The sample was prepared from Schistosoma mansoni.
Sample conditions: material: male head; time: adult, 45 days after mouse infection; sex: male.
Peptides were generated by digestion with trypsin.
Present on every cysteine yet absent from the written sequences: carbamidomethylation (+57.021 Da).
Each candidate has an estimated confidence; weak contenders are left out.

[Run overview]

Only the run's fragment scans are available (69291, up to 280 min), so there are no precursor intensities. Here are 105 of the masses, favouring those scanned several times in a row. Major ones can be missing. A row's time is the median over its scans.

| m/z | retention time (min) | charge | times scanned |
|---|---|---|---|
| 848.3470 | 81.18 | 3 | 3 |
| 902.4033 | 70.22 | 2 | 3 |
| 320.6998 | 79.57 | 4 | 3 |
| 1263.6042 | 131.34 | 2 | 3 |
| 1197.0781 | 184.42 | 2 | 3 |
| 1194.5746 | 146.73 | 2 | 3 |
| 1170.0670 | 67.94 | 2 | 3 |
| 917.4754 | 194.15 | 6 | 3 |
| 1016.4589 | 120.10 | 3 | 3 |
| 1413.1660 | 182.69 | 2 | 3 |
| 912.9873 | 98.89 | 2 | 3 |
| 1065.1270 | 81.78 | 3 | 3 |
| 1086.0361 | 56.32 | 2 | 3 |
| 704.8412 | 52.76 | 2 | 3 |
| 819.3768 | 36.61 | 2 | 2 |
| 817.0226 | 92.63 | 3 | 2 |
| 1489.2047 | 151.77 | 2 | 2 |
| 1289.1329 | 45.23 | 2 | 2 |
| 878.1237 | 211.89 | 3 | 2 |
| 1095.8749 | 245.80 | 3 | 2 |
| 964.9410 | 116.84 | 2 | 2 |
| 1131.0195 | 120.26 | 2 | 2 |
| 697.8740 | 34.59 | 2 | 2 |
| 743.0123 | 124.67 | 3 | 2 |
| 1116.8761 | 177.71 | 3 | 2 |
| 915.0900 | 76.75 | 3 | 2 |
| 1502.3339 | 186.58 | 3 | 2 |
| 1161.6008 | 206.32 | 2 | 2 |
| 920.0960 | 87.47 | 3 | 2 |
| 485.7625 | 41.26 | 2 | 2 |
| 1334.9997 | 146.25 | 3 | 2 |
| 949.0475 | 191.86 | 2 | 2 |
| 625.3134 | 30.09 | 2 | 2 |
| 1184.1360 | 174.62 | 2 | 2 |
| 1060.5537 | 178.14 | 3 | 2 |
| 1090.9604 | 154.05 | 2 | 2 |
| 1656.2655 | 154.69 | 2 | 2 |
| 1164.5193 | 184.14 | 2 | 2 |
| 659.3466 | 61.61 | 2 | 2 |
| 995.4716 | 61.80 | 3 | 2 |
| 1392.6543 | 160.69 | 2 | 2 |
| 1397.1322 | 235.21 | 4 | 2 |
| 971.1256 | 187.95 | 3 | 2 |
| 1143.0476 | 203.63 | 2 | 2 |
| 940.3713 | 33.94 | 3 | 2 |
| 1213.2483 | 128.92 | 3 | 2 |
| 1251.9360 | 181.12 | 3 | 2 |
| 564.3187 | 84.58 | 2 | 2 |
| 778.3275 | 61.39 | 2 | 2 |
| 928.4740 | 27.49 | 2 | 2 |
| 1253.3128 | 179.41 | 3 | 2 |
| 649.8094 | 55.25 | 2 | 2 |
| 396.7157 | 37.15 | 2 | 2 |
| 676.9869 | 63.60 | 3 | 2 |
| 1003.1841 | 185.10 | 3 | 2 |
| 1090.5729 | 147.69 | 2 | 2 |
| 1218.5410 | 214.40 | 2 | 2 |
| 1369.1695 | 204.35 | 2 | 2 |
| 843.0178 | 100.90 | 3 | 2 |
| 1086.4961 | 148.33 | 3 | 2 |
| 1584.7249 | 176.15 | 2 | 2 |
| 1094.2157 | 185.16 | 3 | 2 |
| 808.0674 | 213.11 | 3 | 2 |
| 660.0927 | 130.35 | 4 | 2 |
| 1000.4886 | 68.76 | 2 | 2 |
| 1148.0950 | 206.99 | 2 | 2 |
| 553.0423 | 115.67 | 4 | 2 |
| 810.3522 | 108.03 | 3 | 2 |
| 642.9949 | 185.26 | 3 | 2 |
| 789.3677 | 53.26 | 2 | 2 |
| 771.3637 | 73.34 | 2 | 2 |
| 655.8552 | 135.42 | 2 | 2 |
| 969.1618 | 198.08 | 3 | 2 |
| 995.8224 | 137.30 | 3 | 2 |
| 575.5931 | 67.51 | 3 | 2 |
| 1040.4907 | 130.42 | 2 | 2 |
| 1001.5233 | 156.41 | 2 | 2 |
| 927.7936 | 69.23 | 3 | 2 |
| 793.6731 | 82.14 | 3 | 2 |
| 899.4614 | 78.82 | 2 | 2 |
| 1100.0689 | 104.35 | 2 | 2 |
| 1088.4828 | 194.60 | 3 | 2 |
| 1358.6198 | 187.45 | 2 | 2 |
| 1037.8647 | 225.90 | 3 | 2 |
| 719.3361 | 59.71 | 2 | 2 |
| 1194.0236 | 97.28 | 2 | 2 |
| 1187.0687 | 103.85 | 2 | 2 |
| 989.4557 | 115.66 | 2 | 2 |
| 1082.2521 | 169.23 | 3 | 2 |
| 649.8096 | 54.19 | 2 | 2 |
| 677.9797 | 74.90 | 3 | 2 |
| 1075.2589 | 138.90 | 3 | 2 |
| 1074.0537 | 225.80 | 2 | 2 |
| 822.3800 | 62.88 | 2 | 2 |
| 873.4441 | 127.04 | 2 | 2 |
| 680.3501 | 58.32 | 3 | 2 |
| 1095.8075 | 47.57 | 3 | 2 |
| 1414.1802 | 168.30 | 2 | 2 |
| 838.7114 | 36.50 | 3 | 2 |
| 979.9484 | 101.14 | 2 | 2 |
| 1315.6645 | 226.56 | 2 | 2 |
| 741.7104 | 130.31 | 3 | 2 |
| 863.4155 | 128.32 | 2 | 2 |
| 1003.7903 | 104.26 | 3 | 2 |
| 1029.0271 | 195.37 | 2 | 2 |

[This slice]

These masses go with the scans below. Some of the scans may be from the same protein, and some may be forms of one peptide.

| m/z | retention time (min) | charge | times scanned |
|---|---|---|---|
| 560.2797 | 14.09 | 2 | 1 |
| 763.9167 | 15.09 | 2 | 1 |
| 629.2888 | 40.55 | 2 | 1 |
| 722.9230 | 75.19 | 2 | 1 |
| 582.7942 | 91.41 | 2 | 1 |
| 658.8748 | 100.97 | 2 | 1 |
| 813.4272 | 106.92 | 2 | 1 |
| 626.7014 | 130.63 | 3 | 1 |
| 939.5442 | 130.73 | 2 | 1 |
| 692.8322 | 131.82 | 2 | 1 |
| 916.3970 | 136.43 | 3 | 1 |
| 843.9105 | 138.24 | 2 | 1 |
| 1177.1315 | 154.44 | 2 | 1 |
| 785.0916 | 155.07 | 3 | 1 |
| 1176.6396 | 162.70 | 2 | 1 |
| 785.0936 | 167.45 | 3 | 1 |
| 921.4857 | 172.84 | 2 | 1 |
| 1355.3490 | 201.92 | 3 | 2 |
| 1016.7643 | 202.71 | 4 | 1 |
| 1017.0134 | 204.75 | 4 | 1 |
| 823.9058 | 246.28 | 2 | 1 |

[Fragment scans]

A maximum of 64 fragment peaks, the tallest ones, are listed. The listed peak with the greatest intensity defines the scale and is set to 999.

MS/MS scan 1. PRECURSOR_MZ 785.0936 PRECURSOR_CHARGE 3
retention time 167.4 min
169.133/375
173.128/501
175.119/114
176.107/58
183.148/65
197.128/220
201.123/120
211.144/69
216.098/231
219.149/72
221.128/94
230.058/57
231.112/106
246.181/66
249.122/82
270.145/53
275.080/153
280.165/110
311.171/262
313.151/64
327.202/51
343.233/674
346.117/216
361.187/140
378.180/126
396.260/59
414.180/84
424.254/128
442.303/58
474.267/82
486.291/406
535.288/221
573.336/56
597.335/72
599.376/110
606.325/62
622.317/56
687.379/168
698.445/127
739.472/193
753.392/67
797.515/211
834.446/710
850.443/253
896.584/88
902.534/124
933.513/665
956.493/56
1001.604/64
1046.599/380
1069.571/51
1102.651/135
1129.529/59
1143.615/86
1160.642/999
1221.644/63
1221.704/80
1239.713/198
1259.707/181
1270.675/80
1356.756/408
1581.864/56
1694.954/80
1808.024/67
Peak assignments: 246.181 is y2, 343.233 is y3, 442.303 is y4, 739.472 is y7, 902.534 is y8, 1001.604 is y9, 1102.651 is y10, 1239.713 is y11, 1581.864 is y14, 1694.954 is y15, 1808.024 is y16, 201.123 is b2, 956.493 is b17++, 1221.704 is y11-H2O, 173.128 is a2, 346.117 is internal CNA
Rank 1: SLCNALLN[Deamidated]NLHTVYPLSVPVK (confidence 55%) or SLCNALLNN[Deamidated]LHTVYPLSVPVK (confidence 35%)
Source protein: L-lactate dehydrogenase (G4VQZ5)

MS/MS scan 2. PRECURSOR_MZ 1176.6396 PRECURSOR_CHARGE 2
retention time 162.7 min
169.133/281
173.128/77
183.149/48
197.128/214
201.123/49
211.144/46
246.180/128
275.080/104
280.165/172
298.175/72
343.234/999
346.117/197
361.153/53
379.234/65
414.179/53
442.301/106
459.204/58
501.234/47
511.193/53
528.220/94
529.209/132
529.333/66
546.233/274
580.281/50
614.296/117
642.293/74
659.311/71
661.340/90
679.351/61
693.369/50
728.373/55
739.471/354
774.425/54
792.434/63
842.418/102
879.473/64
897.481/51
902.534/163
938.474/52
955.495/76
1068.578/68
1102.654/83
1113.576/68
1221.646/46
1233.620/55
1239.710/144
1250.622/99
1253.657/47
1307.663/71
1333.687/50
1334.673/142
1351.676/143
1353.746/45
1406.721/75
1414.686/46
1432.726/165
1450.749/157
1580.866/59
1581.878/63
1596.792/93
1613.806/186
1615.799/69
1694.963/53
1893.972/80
Peak assignments: 246.180 is y2, 343.234 is y3, 442.301 is y4, 529.333 is y5, 739.471 is y7, 902.534 is y8, 1102.654 is y10, 1239.710 is y11, 1580.866 is y14, 201.123 is b2, 361.153 is b3, 546.233 is b5, 659.311 is b6, 1113.576 is b10, 1250.622 is b11, 1351.676 is b12, 1450.749 is b13, 1613.806 is b14, 528.220 is b5-H2O, 529.209 is b5-NH3, 642.293 is b6-NH3, 1432.726 is b13-H2O, 1596.792 is b14-NH3, 173.128 is a2, 169.133 is internal VP-CO, 183.149 is internal PL-CO, 197.128 is internal VP, 211.144 is internal PL, 275.080 is internal CN, 280.165 is internal PLS-H2O, 298.175 is internal PLS, 346.117 is internal CNA, 459.204 is internal LCNA, 1581.878 is y14 iso1
Rank 1: SLCNALLNNLHTVYPLSVPVK (confidence 99%)
Source protein: L-lactate dehydrogenase (G4VQZ5)

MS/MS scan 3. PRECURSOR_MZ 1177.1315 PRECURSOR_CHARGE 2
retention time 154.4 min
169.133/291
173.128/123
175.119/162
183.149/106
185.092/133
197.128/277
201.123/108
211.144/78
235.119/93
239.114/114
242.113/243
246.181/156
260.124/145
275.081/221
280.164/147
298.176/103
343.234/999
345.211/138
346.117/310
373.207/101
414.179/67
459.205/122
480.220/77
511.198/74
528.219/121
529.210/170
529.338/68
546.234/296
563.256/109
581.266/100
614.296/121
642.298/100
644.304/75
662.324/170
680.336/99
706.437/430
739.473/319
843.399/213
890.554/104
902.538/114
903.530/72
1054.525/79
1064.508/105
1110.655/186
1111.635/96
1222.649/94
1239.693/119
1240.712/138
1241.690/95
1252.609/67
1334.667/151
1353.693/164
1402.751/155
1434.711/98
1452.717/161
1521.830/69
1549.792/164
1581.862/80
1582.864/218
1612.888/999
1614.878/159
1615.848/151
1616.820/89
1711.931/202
Peak assignments: 246.181 is y2, 343.234 is y3, 529.338 is y5, 739.473 is y7, 902.538 is y8, 1581.862 is y14, 201.123 is b2, 546.234 is b5, 528.219 is b5-H2O, 529.210 is b5-NH3, 1434.711 is b13-NH3, 173.128 is a2, 280.164 is internal PLS-H2O, 298.176 is internal PLS, 346.117 is internal CNA, 459.205 is internal LCNA, 480.220 is internal NN[Deamidated]LH
Rank 1: SLCNALLNN[Deamidated]LHTVYPLSVPVK (confidence 50%) or SLCNALLN[Deamidated]NLHTVYPLSVPVK (confidence 35%)
Source protein: L-lactate dehydrogenase (G4VQZ5)

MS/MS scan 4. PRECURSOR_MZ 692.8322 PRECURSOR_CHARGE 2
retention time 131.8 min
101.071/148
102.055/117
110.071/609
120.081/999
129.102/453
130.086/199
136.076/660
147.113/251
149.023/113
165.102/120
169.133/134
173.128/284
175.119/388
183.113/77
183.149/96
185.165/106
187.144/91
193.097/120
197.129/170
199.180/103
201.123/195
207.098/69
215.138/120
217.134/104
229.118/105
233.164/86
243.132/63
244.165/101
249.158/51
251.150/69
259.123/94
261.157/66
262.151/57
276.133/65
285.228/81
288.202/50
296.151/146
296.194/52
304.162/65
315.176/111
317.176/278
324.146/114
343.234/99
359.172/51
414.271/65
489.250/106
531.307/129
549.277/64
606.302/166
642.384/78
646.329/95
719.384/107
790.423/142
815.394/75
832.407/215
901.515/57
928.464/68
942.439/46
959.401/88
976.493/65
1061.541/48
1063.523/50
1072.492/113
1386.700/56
Peak assignments: 175.119 is y1, 549.277 is y4, 606.302 is y5, 719.384 is y6, 790.423 is y7, 976.493 is y8, 1063.523 is y9, 193.097 is a2, 136.076 is imm Y
Rank 1: GYTSWAIGLTCR (confidence 90%)
Source protein: L-lactate dehydrogenase (G4VQZ5)

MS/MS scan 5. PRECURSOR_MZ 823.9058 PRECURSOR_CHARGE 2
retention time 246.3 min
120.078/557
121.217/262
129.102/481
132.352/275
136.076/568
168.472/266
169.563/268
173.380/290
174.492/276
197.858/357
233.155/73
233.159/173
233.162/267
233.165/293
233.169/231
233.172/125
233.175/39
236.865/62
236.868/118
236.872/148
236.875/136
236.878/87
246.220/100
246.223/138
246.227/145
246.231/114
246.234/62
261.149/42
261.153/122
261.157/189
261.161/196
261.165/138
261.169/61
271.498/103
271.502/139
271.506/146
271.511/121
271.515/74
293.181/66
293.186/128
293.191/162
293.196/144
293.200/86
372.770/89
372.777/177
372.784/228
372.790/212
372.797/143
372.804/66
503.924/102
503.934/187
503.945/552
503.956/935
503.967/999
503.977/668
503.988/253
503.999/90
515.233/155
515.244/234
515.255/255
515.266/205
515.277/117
Peak assignments: no ion series assigned
Rank 1: not identified

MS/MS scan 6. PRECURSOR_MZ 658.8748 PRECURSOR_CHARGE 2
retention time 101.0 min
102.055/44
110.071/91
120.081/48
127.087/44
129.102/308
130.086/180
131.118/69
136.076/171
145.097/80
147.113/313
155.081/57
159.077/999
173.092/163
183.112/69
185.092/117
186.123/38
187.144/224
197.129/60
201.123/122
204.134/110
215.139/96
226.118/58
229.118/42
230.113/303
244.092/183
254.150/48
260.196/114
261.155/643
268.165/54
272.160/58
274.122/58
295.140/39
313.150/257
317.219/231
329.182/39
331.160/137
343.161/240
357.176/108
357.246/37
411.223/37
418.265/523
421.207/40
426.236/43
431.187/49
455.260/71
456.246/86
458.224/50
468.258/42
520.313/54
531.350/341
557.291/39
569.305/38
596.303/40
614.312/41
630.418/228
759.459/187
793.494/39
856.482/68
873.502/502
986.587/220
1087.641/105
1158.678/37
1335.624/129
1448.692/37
Peak assignments: 147.113 is y1, 260.196 is y2, 317.219 is y3, 418.265 is y4, 531.350 is y5, 630.418 is y6, 759.459 is y7, 873.502 is y8, 986.587 is y9, 1087.641 is y10, 1158.678 is y11, 159.077 is b2, 230.113 is b3, 331.160 is b4, 129.102 is y1-H2O, 130.086 is y1-NH3, 856.482 is y8-NH3, 313.150 is b4-H2O, 426.236 is b5-H2O, 145.097 is internal AT-CO, 155.081 is internal AT-H2O, 173.092 is internal AT, 187.144 is internal TL-CO, 197.129 is internal TL-H2O, 201.123 is internal EV-CO, 215.139 is internal TL, 229.118 is internal EV, 244.092 is internal NE, 254.150 is internal ITG-H2O, 272.160 is internal ITG, 329.182 is internal TLN, 343.161 is internal NEV, 357.176 is internal LNE, 456.246 is internal LNEV, 458.224 is internal TLNE, 102.055 is imm E
Rank 1: SAATLNEVITGIK (confidence 99%)
Source protein: L-lactate dehydrogenase (G4VQZ5)

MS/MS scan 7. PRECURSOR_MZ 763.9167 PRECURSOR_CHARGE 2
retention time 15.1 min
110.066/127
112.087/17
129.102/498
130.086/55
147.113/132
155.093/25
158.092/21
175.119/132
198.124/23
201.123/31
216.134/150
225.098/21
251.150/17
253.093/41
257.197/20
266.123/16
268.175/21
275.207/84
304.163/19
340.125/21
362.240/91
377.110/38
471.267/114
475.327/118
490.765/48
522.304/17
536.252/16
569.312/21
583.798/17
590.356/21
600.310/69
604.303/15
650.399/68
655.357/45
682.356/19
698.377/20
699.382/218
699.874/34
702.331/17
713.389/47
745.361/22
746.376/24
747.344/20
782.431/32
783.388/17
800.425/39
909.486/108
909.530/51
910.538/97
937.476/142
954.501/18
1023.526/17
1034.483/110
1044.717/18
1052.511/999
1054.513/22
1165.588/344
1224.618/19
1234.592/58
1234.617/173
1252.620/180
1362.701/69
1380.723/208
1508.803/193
Peak assignments: no ion series assigned
Rank 1: unassigned

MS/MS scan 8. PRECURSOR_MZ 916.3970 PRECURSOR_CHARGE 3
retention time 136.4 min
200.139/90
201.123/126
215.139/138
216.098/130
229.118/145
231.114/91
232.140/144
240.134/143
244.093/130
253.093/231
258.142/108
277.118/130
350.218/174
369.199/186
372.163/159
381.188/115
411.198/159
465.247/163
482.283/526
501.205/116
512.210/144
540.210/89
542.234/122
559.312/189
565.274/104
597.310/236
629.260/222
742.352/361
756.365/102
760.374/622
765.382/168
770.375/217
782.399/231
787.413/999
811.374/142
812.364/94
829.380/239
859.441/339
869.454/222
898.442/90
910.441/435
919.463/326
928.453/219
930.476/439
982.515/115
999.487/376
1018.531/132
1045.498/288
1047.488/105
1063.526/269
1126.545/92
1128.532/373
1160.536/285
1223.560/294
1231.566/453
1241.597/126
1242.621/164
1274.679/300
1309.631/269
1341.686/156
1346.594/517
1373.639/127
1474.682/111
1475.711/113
Peak assignments: 232.140 is y2, 369.199 is y3, 482.283 is y4, 597.310 is y5, 760.374 is y6, 859.441 is y7, 930.476 is y8, 1045.498 is y9, 1160.536 is y10, 1231.566 is y11, 1346.594 is y12, 1474.682 is y13, 540.210 is b5, 512.210 is a5
Rank 1: N[Deamidated]GYGFVEFDNEKDADDAVYDLHGR (confidence 95%)
Source protein: Putative arginine/serine-rich splicing factor (A0A3Q0KEI3)

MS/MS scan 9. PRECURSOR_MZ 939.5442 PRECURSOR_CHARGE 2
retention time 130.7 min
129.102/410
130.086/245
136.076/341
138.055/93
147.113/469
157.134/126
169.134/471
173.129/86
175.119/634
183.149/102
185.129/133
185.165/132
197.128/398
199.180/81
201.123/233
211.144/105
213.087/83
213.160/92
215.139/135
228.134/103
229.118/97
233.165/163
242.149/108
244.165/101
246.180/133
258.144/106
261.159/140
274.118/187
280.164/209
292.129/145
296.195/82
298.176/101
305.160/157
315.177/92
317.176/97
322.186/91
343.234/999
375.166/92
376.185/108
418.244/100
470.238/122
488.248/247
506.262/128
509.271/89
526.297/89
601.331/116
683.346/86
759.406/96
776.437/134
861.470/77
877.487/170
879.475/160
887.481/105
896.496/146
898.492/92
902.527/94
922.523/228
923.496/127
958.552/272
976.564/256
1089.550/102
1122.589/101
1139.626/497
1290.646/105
Against scan 2, the neutral mass is about 474.19 Da lighter. Recurring here: that scan's y2, y3 and y8. Moved by the same mass: scan 2's b11 to 776.437 (b7 here), b12 to 877.487 (b8 here), b13 to 976.564 (b9 here), b14 to 1139.626 (b10 here).
Peak assignments: 147.113 is y1, 246.180 is y2, 343.234 is y3, 902.527 is y8, 185.129 is b2, 526.297 is b5, 776.437 is b7, 877.487 is b8, 976.564 is b9, 1139.626 is b10, 129.102 is y1-H2O, 130.086 is y1-NH3, 509.271 is b5-NH3, 759.406 is b7-NH3, 958.552 is b9-H2O, 1122.589 is b10-NH3, 157.134 is a2, 280.164 is internal PLS-H2O, 296.195 is internal VPV, 298.176 is internal PLS, 136.076 is imm Y
Rank 1: ALLNNLHTVYPLSVPVK (confidence 99%)
Source protein: L-lactate dehydrogenase (G4VQZ5)

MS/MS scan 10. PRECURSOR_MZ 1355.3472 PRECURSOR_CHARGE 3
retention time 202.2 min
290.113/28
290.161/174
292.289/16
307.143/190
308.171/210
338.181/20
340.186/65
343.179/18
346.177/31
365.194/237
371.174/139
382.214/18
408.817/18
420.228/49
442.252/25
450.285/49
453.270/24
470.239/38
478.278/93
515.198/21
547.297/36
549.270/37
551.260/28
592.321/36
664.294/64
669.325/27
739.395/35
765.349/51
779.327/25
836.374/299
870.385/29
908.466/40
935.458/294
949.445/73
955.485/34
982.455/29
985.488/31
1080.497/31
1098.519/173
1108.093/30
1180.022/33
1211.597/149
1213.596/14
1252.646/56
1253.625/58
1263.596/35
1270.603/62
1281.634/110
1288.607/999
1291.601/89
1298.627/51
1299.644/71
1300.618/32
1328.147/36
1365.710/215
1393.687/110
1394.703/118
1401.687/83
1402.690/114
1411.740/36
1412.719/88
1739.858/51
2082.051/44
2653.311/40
Peak assignments: 307.143 is y2, 420.228 is y3, 549.270 is y4, 664.294 is y5, 779.327 is y6, 949.445 is y8, 1288.607 is y11, 1401.687 is y12, 2653.311 is y24, 308.171 is b3, 365.194 is b4, 478.278 is b5, 592.321 is b6, 836.374 is b8, 935.458 is b9, 1098.519 is b10, 1211.597 is b11, 1298.627 is b12, 1411.740 is b13, 290.113 is y2-NH3, 1270.603 is y11-H2O, 290.161 is b3-H2O, 1080.497 is b10-H2O, 1281.634 is b12-NH3, 1393.687 is b13-H2O, 1394.703 is b13-NH3, 450.285 is a5, 338.181 is internal ISH, 340.186 is internal PLE, 371.174 is internal LPC, 453.270 is internal IPLE, 470.239 is internal PCLV, 1402.690 is y12 iso1
Rank 1: GIHGINEDVYLSLPCLVTSSGISHLIPLELGDDELCK (confidence 99%)
Source protein: L-lactate dehydrogenase (G4VQZ5)

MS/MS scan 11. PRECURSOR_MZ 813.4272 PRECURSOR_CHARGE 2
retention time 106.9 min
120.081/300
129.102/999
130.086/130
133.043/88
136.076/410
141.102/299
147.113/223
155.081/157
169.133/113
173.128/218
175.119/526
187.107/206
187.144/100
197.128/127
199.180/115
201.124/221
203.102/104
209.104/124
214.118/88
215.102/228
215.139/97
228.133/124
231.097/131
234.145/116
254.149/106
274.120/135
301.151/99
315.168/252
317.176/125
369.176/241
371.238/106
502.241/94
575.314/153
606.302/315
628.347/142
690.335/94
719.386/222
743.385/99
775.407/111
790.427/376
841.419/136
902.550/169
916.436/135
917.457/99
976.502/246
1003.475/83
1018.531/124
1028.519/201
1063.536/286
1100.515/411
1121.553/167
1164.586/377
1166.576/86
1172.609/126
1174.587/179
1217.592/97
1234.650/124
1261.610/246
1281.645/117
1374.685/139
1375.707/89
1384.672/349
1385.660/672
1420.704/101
Relative to scan 4, this peptide measures about 241.19 Da heavier. Recurring here: that scan's y1, y5, y6, y7, y8 and y9.
Peak assignments: 175.119 is y1, 606.302 is y5, 719.386 is y6, 790.427 is y7, 976.502 is y8, 1063.536 is y9, 1164.586 is y10, 1384.672 is y12, 133.043 is imm C(cam), 136.076 is imm Y
Rank 1: LKGYTSWAIGLTCR (confidence 95%) or KLGYTSWAIGLTCR (confidence 5%)
Source protein: L-lactate dehydrogenase (G4VQZ5)

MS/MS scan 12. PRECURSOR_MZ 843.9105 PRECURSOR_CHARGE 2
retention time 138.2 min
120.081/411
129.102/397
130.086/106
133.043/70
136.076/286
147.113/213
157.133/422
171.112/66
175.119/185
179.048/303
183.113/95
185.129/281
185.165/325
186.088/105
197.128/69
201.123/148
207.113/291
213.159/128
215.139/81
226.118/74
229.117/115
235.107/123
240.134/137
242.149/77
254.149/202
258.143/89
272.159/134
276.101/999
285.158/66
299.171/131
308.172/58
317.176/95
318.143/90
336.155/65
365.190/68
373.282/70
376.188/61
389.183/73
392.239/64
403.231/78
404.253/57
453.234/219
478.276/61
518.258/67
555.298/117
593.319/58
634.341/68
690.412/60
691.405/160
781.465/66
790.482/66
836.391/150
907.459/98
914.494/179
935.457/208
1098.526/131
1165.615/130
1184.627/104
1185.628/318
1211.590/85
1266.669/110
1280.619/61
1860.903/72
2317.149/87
Against scan 10, this peptide measures about 2377.21 Da lighter. The peaks in common include scan 10's b3, b4, b5, b8, b9 and b10. Shifted by that mass: that scan's y24 to 276.101 (y2 here).
Peak assignments: 179.048 is y1, 276.101 is y2, 389.183 is y3, 171.112 is b2, 308.172 is b3, 365.190 is b4, 478.276 is b5, 836.391 is b8, 935.457 is b9, 1098.526 is b10, 1280.619 is b12-H2O, 907.459 is a9, 285.158 is internal GIN, 133.043 is imm C(cam), 136.076 is imm Y
Rank 1: GIHGINEDVYLSLPC (confidence 99%)
Source protein: L-lactate dehydrogenase (G4VQZ5)

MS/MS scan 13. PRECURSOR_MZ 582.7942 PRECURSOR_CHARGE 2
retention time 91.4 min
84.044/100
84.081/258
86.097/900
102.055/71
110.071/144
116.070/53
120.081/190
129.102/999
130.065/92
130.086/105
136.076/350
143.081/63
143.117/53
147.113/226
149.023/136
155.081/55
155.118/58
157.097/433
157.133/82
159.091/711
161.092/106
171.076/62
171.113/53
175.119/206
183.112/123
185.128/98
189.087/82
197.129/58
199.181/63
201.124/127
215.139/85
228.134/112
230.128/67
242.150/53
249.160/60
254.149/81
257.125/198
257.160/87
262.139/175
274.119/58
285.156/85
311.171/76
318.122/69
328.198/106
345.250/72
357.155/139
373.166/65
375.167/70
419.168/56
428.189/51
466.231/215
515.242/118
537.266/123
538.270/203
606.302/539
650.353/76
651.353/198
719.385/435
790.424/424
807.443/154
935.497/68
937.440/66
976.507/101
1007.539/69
Relative to scan 4, this peptide measures about 220.08 Da lighter. Recurring here: scan 4's y1, y5, y6, y7 and y8.
Peak assignments: 175.119 is y1, 606.302 is y5, 719.385 is y6, 790.424 is y7, 976.507 is y8, 189.087 is b2, 375.167 is b3, 318.122 is y2-NH3, 419.168 is y3-NH3, 171.076 is b2-H2O, 357.155 is b3-H2O, 428.189 is b4-H2O, 161.092 is a2, 242.150 is internal AIG, 86.097 is imm L/I, 159.091 is imm W
Rank 1: TSWAIGLTCR (confidence 99%)
Source protein: L-lactate dehydrogenase (G4VQZ5)

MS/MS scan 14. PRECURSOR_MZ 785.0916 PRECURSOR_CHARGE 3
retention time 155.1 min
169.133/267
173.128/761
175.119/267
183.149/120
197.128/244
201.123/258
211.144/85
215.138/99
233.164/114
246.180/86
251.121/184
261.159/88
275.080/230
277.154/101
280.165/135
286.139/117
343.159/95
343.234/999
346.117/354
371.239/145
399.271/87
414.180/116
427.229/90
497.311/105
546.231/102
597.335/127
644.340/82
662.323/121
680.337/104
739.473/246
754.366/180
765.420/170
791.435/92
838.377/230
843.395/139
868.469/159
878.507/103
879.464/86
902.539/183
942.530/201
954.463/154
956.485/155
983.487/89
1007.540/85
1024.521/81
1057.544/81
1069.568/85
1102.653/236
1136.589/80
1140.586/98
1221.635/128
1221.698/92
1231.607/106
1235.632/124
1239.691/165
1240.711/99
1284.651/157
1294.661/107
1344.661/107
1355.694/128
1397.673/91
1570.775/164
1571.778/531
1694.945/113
Relative to scan 2, the neutral mass is about 0.99 Da heavier. Shared peaks include scan 2's b2, b5, y2, y3, y7, y8 and y10.
Peak assignments: 246.180 is y2, 343.234 is y3, 739.473 is y7, 902.539 is y8, 1102.653 is y10, 791.435 is y14++, 1694.945 is y15, 201.123 is b2, 546.231 is b5, 956.485 is b17++, 1221.698 is y11-H2O, 173.128 is a2, 343.159 is internal LN[Deamidated]N, 346.117 is internal CNA
Rank 1: SLCNALLN[Deamidated]NLHTVYPLSVPVK (confidence 60%) or SLCNALLNN[Deamidated]LHTVYPLSVPVK (confidence 40%)
Source protein: L-lactate dehydrogenase (G4VQZ5)

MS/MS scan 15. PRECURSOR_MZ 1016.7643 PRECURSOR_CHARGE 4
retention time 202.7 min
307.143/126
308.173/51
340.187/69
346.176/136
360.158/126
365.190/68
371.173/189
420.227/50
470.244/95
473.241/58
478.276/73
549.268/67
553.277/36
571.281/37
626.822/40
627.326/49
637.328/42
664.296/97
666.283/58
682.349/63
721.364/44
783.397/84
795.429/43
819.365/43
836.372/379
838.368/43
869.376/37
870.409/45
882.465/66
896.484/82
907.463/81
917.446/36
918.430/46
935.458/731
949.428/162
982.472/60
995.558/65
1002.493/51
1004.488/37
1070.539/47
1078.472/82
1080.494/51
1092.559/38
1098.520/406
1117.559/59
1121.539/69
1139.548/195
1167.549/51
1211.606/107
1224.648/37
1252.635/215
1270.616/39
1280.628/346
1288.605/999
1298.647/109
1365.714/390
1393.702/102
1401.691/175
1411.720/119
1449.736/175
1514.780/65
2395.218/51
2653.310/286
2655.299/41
The same neutral mass as scan 10, in a different charge state. Recurring here: scan 10's y2, y3, y4, y5, y8, y11, y12 and y24.
Peak assignments: 307.143 is y2, 420.227 is y3, 549.268 is y4, 664.296 is y5, 949.428 is y8, 1078.472 is y9, 1288.605 is y11, 1401.691 is y12, 1514.780 is y13, 2653.310 is y24, 308.173 is b3, 365.190 is b4, 478.276 is b5, 721.364 is b7, 935.458 is b9, 1098.520 is b10, 1211.606 is b11, 1298.647 is b12, 1411.720 is b13, 819.365 is b8-NH3, 917.446 is b9-H2O, 918.430 is b9-NH3, 1280.628 is b12-H2O, 1393.702 is b13-H2O, 2395.218 is b23-H2O, 907.463 is a9, 340.187 is internal PLE, 371.173 is internal LPC, 470.244 is internal PCLV
Rank 1: GIHGINEDVYLSLPCLVTSSGISHLIPLELGDDELCK (confidence 99%)
Source protein: L-lactate dehydrogenase (G4VQZ5)

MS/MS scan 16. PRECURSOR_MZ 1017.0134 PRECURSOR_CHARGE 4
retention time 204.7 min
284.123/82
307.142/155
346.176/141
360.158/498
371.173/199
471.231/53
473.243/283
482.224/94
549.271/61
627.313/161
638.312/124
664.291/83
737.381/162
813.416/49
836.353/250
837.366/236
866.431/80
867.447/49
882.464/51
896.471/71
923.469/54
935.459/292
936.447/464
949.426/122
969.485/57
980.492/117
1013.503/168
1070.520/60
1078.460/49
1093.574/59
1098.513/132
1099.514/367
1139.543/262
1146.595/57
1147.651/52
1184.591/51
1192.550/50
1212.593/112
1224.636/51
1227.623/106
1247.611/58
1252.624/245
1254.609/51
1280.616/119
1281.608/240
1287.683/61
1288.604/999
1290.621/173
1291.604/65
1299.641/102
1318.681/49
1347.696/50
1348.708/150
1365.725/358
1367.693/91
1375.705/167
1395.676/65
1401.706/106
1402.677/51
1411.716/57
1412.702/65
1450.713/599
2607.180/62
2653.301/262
Relative to scan 15, the neutral mass is about 1.00 Da heavier. Recurring here: scan 15's y2, y4, y5, y8, y9, y11, y12 and y24. Moved by the same mass: that scan's b9 to 936.447, b10 to 1099.514, b11 to 1212.593, b12 to 1299.641, b13 to 1412.702.
Peak assignments: 307.142 is y2, 549.271 is y4, 664.291 is y5, 836.353 is y7, 949.426 is y8, 1078.460 is y9, 1288.604 is y11, 1401.706 is y12, 2653.301 is y24, 837.366 is b8, 936.447 is b9, 1099.514 is b10, 1212.593 is b11, 1299.641 is b12, 1412.702 is b13, 1281.608 is b12-H2O, 1395.676 is b13-NH3, 1070.520 is b20-NH3++, 1184.591 is a11, 371.173 is internal LPC
Rank 1: GIHGIN[Deamidated]EDVYLSLPCLVTSSGISHLIPLELGDDELCK (confidence 80%)
Source protein: L-lactate dehydrogenase (G4VQZ5), if the peptide is right

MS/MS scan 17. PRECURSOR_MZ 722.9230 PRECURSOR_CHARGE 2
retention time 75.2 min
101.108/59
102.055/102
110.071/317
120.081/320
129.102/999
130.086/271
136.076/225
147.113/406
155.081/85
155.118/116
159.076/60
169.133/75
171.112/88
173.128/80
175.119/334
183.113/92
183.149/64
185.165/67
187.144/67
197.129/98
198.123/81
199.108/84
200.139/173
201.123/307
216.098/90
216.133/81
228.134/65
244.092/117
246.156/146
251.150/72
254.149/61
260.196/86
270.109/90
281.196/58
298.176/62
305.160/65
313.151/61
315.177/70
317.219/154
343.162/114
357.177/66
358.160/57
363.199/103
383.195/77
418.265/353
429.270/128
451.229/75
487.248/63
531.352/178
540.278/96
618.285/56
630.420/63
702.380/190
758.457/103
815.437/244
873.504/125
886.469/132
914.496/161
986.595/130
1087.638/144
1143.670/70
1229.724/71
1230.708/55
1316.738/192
Against scan 6, this peptide measures about 128.10 Da heavier. The peaks in common include that scan's y2, y3, y4, y5, y6, y8, y9 and y10.
Peak assignments: 147.113 is y1, 260.196 is y2, 317.219 is y3, 418.265 is y4, 531.352 is y5, 630.420 is y6, 873.504 is y8, 986.595 is y9, 1087.638 is y10, 1229.724 is y12, 1316.738 is y13, 216.133 is b2, 815.437 is b8, 914.496 is b9, 129.102 is y1-H2O, 130.086 is y1-NH3, 198.123 is b2-H2O, 199.108 is b2-NH3, 101.108 is a1, 343.162 is internal NEV, 357.177 is internal LNE, 102.055 is imm E
Rank 1: KSAATLNEVITGIK (confidence 99%)
Source protein: L-lactate dehydrogenase (G4VQZ5)

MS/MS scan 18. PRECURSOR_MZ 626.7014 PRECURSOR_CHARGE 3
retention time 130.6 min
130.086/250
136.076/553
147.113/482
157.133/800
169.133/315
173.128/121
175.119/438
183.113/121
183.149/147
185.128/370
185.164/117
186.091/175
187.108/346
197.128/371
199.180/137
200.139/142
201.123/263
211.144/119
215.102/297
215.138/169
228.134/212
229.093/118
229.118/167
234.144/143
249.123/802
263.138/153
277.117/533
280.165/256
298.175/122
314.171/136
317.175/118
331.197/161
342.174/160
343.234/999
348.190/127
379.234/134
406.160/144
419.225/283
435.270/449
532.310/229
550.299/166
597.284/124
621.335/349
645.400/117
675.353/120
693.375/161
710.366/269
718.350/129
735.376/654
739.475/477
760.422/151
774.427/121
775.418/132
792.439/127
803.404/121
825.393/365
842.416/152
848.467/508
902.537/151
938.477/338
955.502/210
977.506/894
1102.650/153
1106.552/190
Same neutral mass as scan 9, in a different charge state and at about the same time. The peaks in common include scan 9's b2, y1, y3 and y8.
Peak assignments: 147.113 is y1, 343.234 is y3, 739.475 is y7, 902.537 is y8, 1102.650 is y10, 185.128 is b2, 130.086 is y1-NH3, 157.133 is a2, 280.165 is internal PLS-H2O, 298.175 is internal PLS, 136.076 is imm Y
Rank 1: ALLNNLHTVYPLSVPVK (confidence 90%)
Source protein: L-lactate dehydrogenase (G4VQZ5)

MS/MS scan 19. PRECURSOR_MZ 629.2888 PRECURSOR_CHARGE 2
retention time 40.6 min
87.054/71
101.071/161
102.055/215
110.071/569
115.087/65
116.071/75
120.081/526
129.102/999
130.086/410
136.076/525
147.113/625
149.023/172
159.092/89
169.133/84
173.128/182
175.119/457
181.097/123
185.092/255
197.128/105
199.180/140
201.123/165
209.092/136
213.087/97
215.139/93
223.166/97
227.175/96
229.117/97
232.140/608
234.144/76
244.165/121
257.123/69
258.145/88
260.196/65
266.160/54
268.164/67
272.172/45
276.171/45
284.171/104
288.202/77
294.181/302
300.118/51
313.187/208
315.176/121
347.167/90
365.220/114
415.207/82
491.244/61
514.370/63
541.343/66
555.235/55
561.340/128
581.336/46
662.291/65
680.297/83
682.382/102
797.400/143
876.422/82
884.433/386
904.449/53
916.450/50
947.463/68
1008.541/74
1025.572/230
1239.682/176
Peak assignments: 147.113 is y1, 284.171 is y2, 916.450 is y7, 213.087 is b2, 129.102 is y1-H2O, 130.086 is y1-NH3, 266.160 is y2-H2O, 185.092 is a2, 87.054 is imm N, 102.055 is imm E, 110.071 is imm H, 120.081 is imm F
Rank 1: DPENFEEIHK (confidence 55%)
Source protein: L-lactate dehydrogenase (G4VQZ5), if the peptide is right

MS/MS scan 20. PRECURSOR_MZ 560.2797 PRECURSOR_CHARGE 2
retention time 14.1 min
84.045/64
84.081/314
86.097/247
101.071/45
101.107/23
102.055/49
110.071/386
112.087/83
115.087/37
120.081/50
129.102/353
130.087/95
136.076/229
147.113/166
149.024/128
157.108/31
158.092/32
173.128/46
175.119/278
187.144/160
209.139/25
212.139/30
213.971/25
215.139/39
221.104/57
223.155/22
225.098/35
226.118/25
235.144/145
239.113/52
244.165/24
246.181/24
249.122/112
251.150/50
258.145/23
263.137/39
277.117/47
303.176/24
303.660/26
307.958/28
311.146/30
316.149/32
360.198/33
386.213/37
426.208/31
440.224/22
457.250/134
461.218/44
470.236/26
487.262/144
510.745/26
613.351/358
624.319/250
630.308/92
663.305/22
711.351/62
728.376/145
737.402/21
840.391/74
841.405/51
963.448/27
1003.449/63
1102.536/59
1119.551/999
Peak assignments: 175.119 is y1, 303.176 is y2, 360.198 is y3, 457.250 is y4, 613.351 is y5, 728.376 is y6, 510.745 is y8++, 263.137 is b2, 663.305 is b5, 157.108 is y1-H2O, 158.092 is y1-NH3, 440.224 is y4-NH3, 711.351 is y6-NH3, 840.391 is y7-NH3, 1003.449 is y8-NH3, 235.144 is a2, 1119.551 is prec, 426.208 is internal DRPG, 84.045 is imm E-H2O, 101.071 is imm Q, 102.055 is imm E, 112.087 is imm R-NH3, 136.076 is imm Y
Rank 1: VYEDRPGQR (confidence 99%)
Source protein: Putative arginine/serine-rich splicing factor (A0A3Q0KEI3)

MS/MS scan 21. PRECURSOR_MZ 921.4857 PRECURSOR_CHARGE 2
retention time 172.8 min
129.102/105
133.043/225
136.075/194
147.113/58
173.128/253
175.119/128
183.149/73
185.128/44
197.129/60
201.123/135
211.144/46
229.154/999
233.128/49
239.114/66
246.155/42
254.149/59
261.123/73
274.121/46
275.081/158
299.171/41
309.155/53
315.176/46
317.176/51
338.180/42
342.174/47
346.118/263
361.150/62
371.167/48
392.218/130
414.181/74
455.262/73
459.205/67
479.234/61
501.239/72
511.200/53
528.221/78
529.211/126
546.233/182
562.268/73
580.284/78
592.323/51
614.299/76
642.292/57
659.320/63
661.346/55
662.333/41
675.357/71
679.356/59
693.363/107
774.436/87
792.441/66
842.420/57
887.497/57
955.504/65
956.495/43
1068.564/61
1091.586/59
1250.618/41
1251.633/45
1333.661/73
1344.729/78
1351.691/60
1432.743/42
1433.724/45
Against scan 2, this peptide measures about 510.31 Da lighter. Shared peaks include scan 2's b2, b3, b5, b6, b11 and b12. Moved by the same mass: that scan's y8 to 392.218 (y3 here).
Peak assignments: 229.154 is y2, 392.218 is y3, 592.323 is y5, 201.123 is b2, 361.150 is b3, 546.233 is b5, 659.320 is b6, 1250.618 is b11, 1351.691 is b12, 211.144 is y2-H2O, 528.221 is b5-H2O, 529.211 is b5-NH3, 642.292 is b6-NH3, 1333.661 is b12-H2O, 1432.743 is b13-H2O, 1433.724 is b13-NH3, 173.128 is a2, 185.128 is internal AL, 233.128 is internal YP-CO, 239.114 is internal HT, 261.123 is internal YP, 274.121 is internal LC, 275.081 is internal CN, 299.171 is internal NAL, 338.180 is internal HTV, 342.174 is internal LNN, 346.118 is internal CNA, 455.262 is internal LLNN, 459.205 is internal LCNA, 479.234 is internal NNLH, 133.043 is imm C(cam), 136.075 is imm Y
Rank 1: SLCNALLNNLHTVYPL (confidence 99%)
Source protein: L-lactate dehydrogenase (G4VQZ5)

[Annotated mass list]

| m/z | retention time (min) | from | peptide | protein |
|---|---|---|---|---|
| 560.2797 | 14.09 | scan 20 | VYEDRPGQR | Putative arginine/serine-rich splicing factor (A0A3Q0KEI3) |
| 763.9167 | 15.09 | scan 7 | not assigned | - |
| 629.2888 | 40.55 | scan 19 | DPENFEEIHK (uncertain) | L-lactate dehydrogenase (G4VQZ5), if the peptide is right |
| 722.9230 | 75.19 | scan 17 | KSAATLNEVITGIK | L-lactate dehydrogenase (G4VQZ5) |
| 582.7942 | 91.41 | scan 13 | TSWAIGLTCR | L-lactate dehydrogenase (G4VQZ5) |
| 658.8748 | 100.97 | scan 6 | SAATLNEVITGIK | L-lactate dehydrogenase (G4VQZ5) |
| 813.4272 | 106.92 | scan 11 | LKGYTSWAIGLTCR | L-lactate dehydrogenase (G4VQZ5) |
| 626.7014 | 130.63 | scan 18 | ALLNNLHTVYPLSVPVK | L-lactate dehydrogenase (G4VQZ5) |
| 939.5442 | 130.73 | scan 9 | ALLNNLHTVYPLSVPVK | L-lactate dehydrogenase (G4VQZ5) |
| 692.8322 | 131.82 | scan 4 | GYTSWAIGLTCR | L-lactate dehydrogenase (G4VQZ5) |
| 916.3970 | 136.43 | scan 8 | N[Deamidated]GYGFVEFDNEKDADDAVYDLHGR | Putative arginine/serine-rich splicing factor (A0A3Q0KEI3) |
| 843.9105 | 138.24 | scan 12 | GIHGINEDVYLSLPC | L-lactate dehydrogenase (G4VQZ5) |
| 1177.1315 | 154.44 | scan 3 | SLCNALLNN[Deamidated]LHTVYPLSVPVK (site uncertain) | L-lactate dehydrogenase (G4VQZ5) |
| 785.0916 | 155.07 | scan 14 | SLCNALLN[Deamidated]NLHTVYPLSVPVK (site uncertain) | L-lactate dehydrogenase (G4VQZ5) |
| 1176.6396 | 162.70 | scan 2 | SLCNALLNNLHTVYPLSVPVK | L-lactate dehydrogenase (G4VQZ5) |
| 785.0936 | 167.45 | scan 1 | SLCNALLN[Deamidated]NLHTVYPLSVPVK (site uncertain) | L-lactate dehydrogenase (G4VQZ5) |
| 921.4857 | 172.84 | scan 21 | SLCNALLNNLHTVYPL | L-lactate dehydrogenase (G4VQZ5) |
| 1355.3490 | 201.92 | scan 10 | GIHGINEDVYLSLPCLVTSSGISHLIPLELGDDELCK | L-lactate dehydrogenase (G4VQZ5) |
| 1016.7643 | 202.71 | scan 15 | GIHGINEDVYLSLPCLVTSSGISHLIPLELGDDELCK | L-lactate dehydrogenase (G4VQZ5) |
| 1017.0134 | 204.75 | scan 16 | GIHGIN[Deamidated]EDVYLSLPCLVTSSGISHLIPLELGDDELCK (uncertain) | L-lactate dehydrogenase (G4VQZ5), if the peptide is right |
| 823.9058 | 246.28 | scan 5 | not assigned | - |

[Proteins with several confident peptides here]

- Scans 1, 2, 3, 4, 6, 9, 10, 11, 12, 13, 14, 15, 17, 18 and 21: 10 peptides of L-lactate dehydrogenase (G4VQZ5). These scans cover residues 244-315 and 318-331 of its 332 residues. Scans 16 and 19 may belong here too.
- Scans 8 and 20: 2 peptides of Putative arginine/serine-rich splicing factor (A0A3Q0KEI3). These scans cover residues 35-58 and 176-184 of its 371 residues.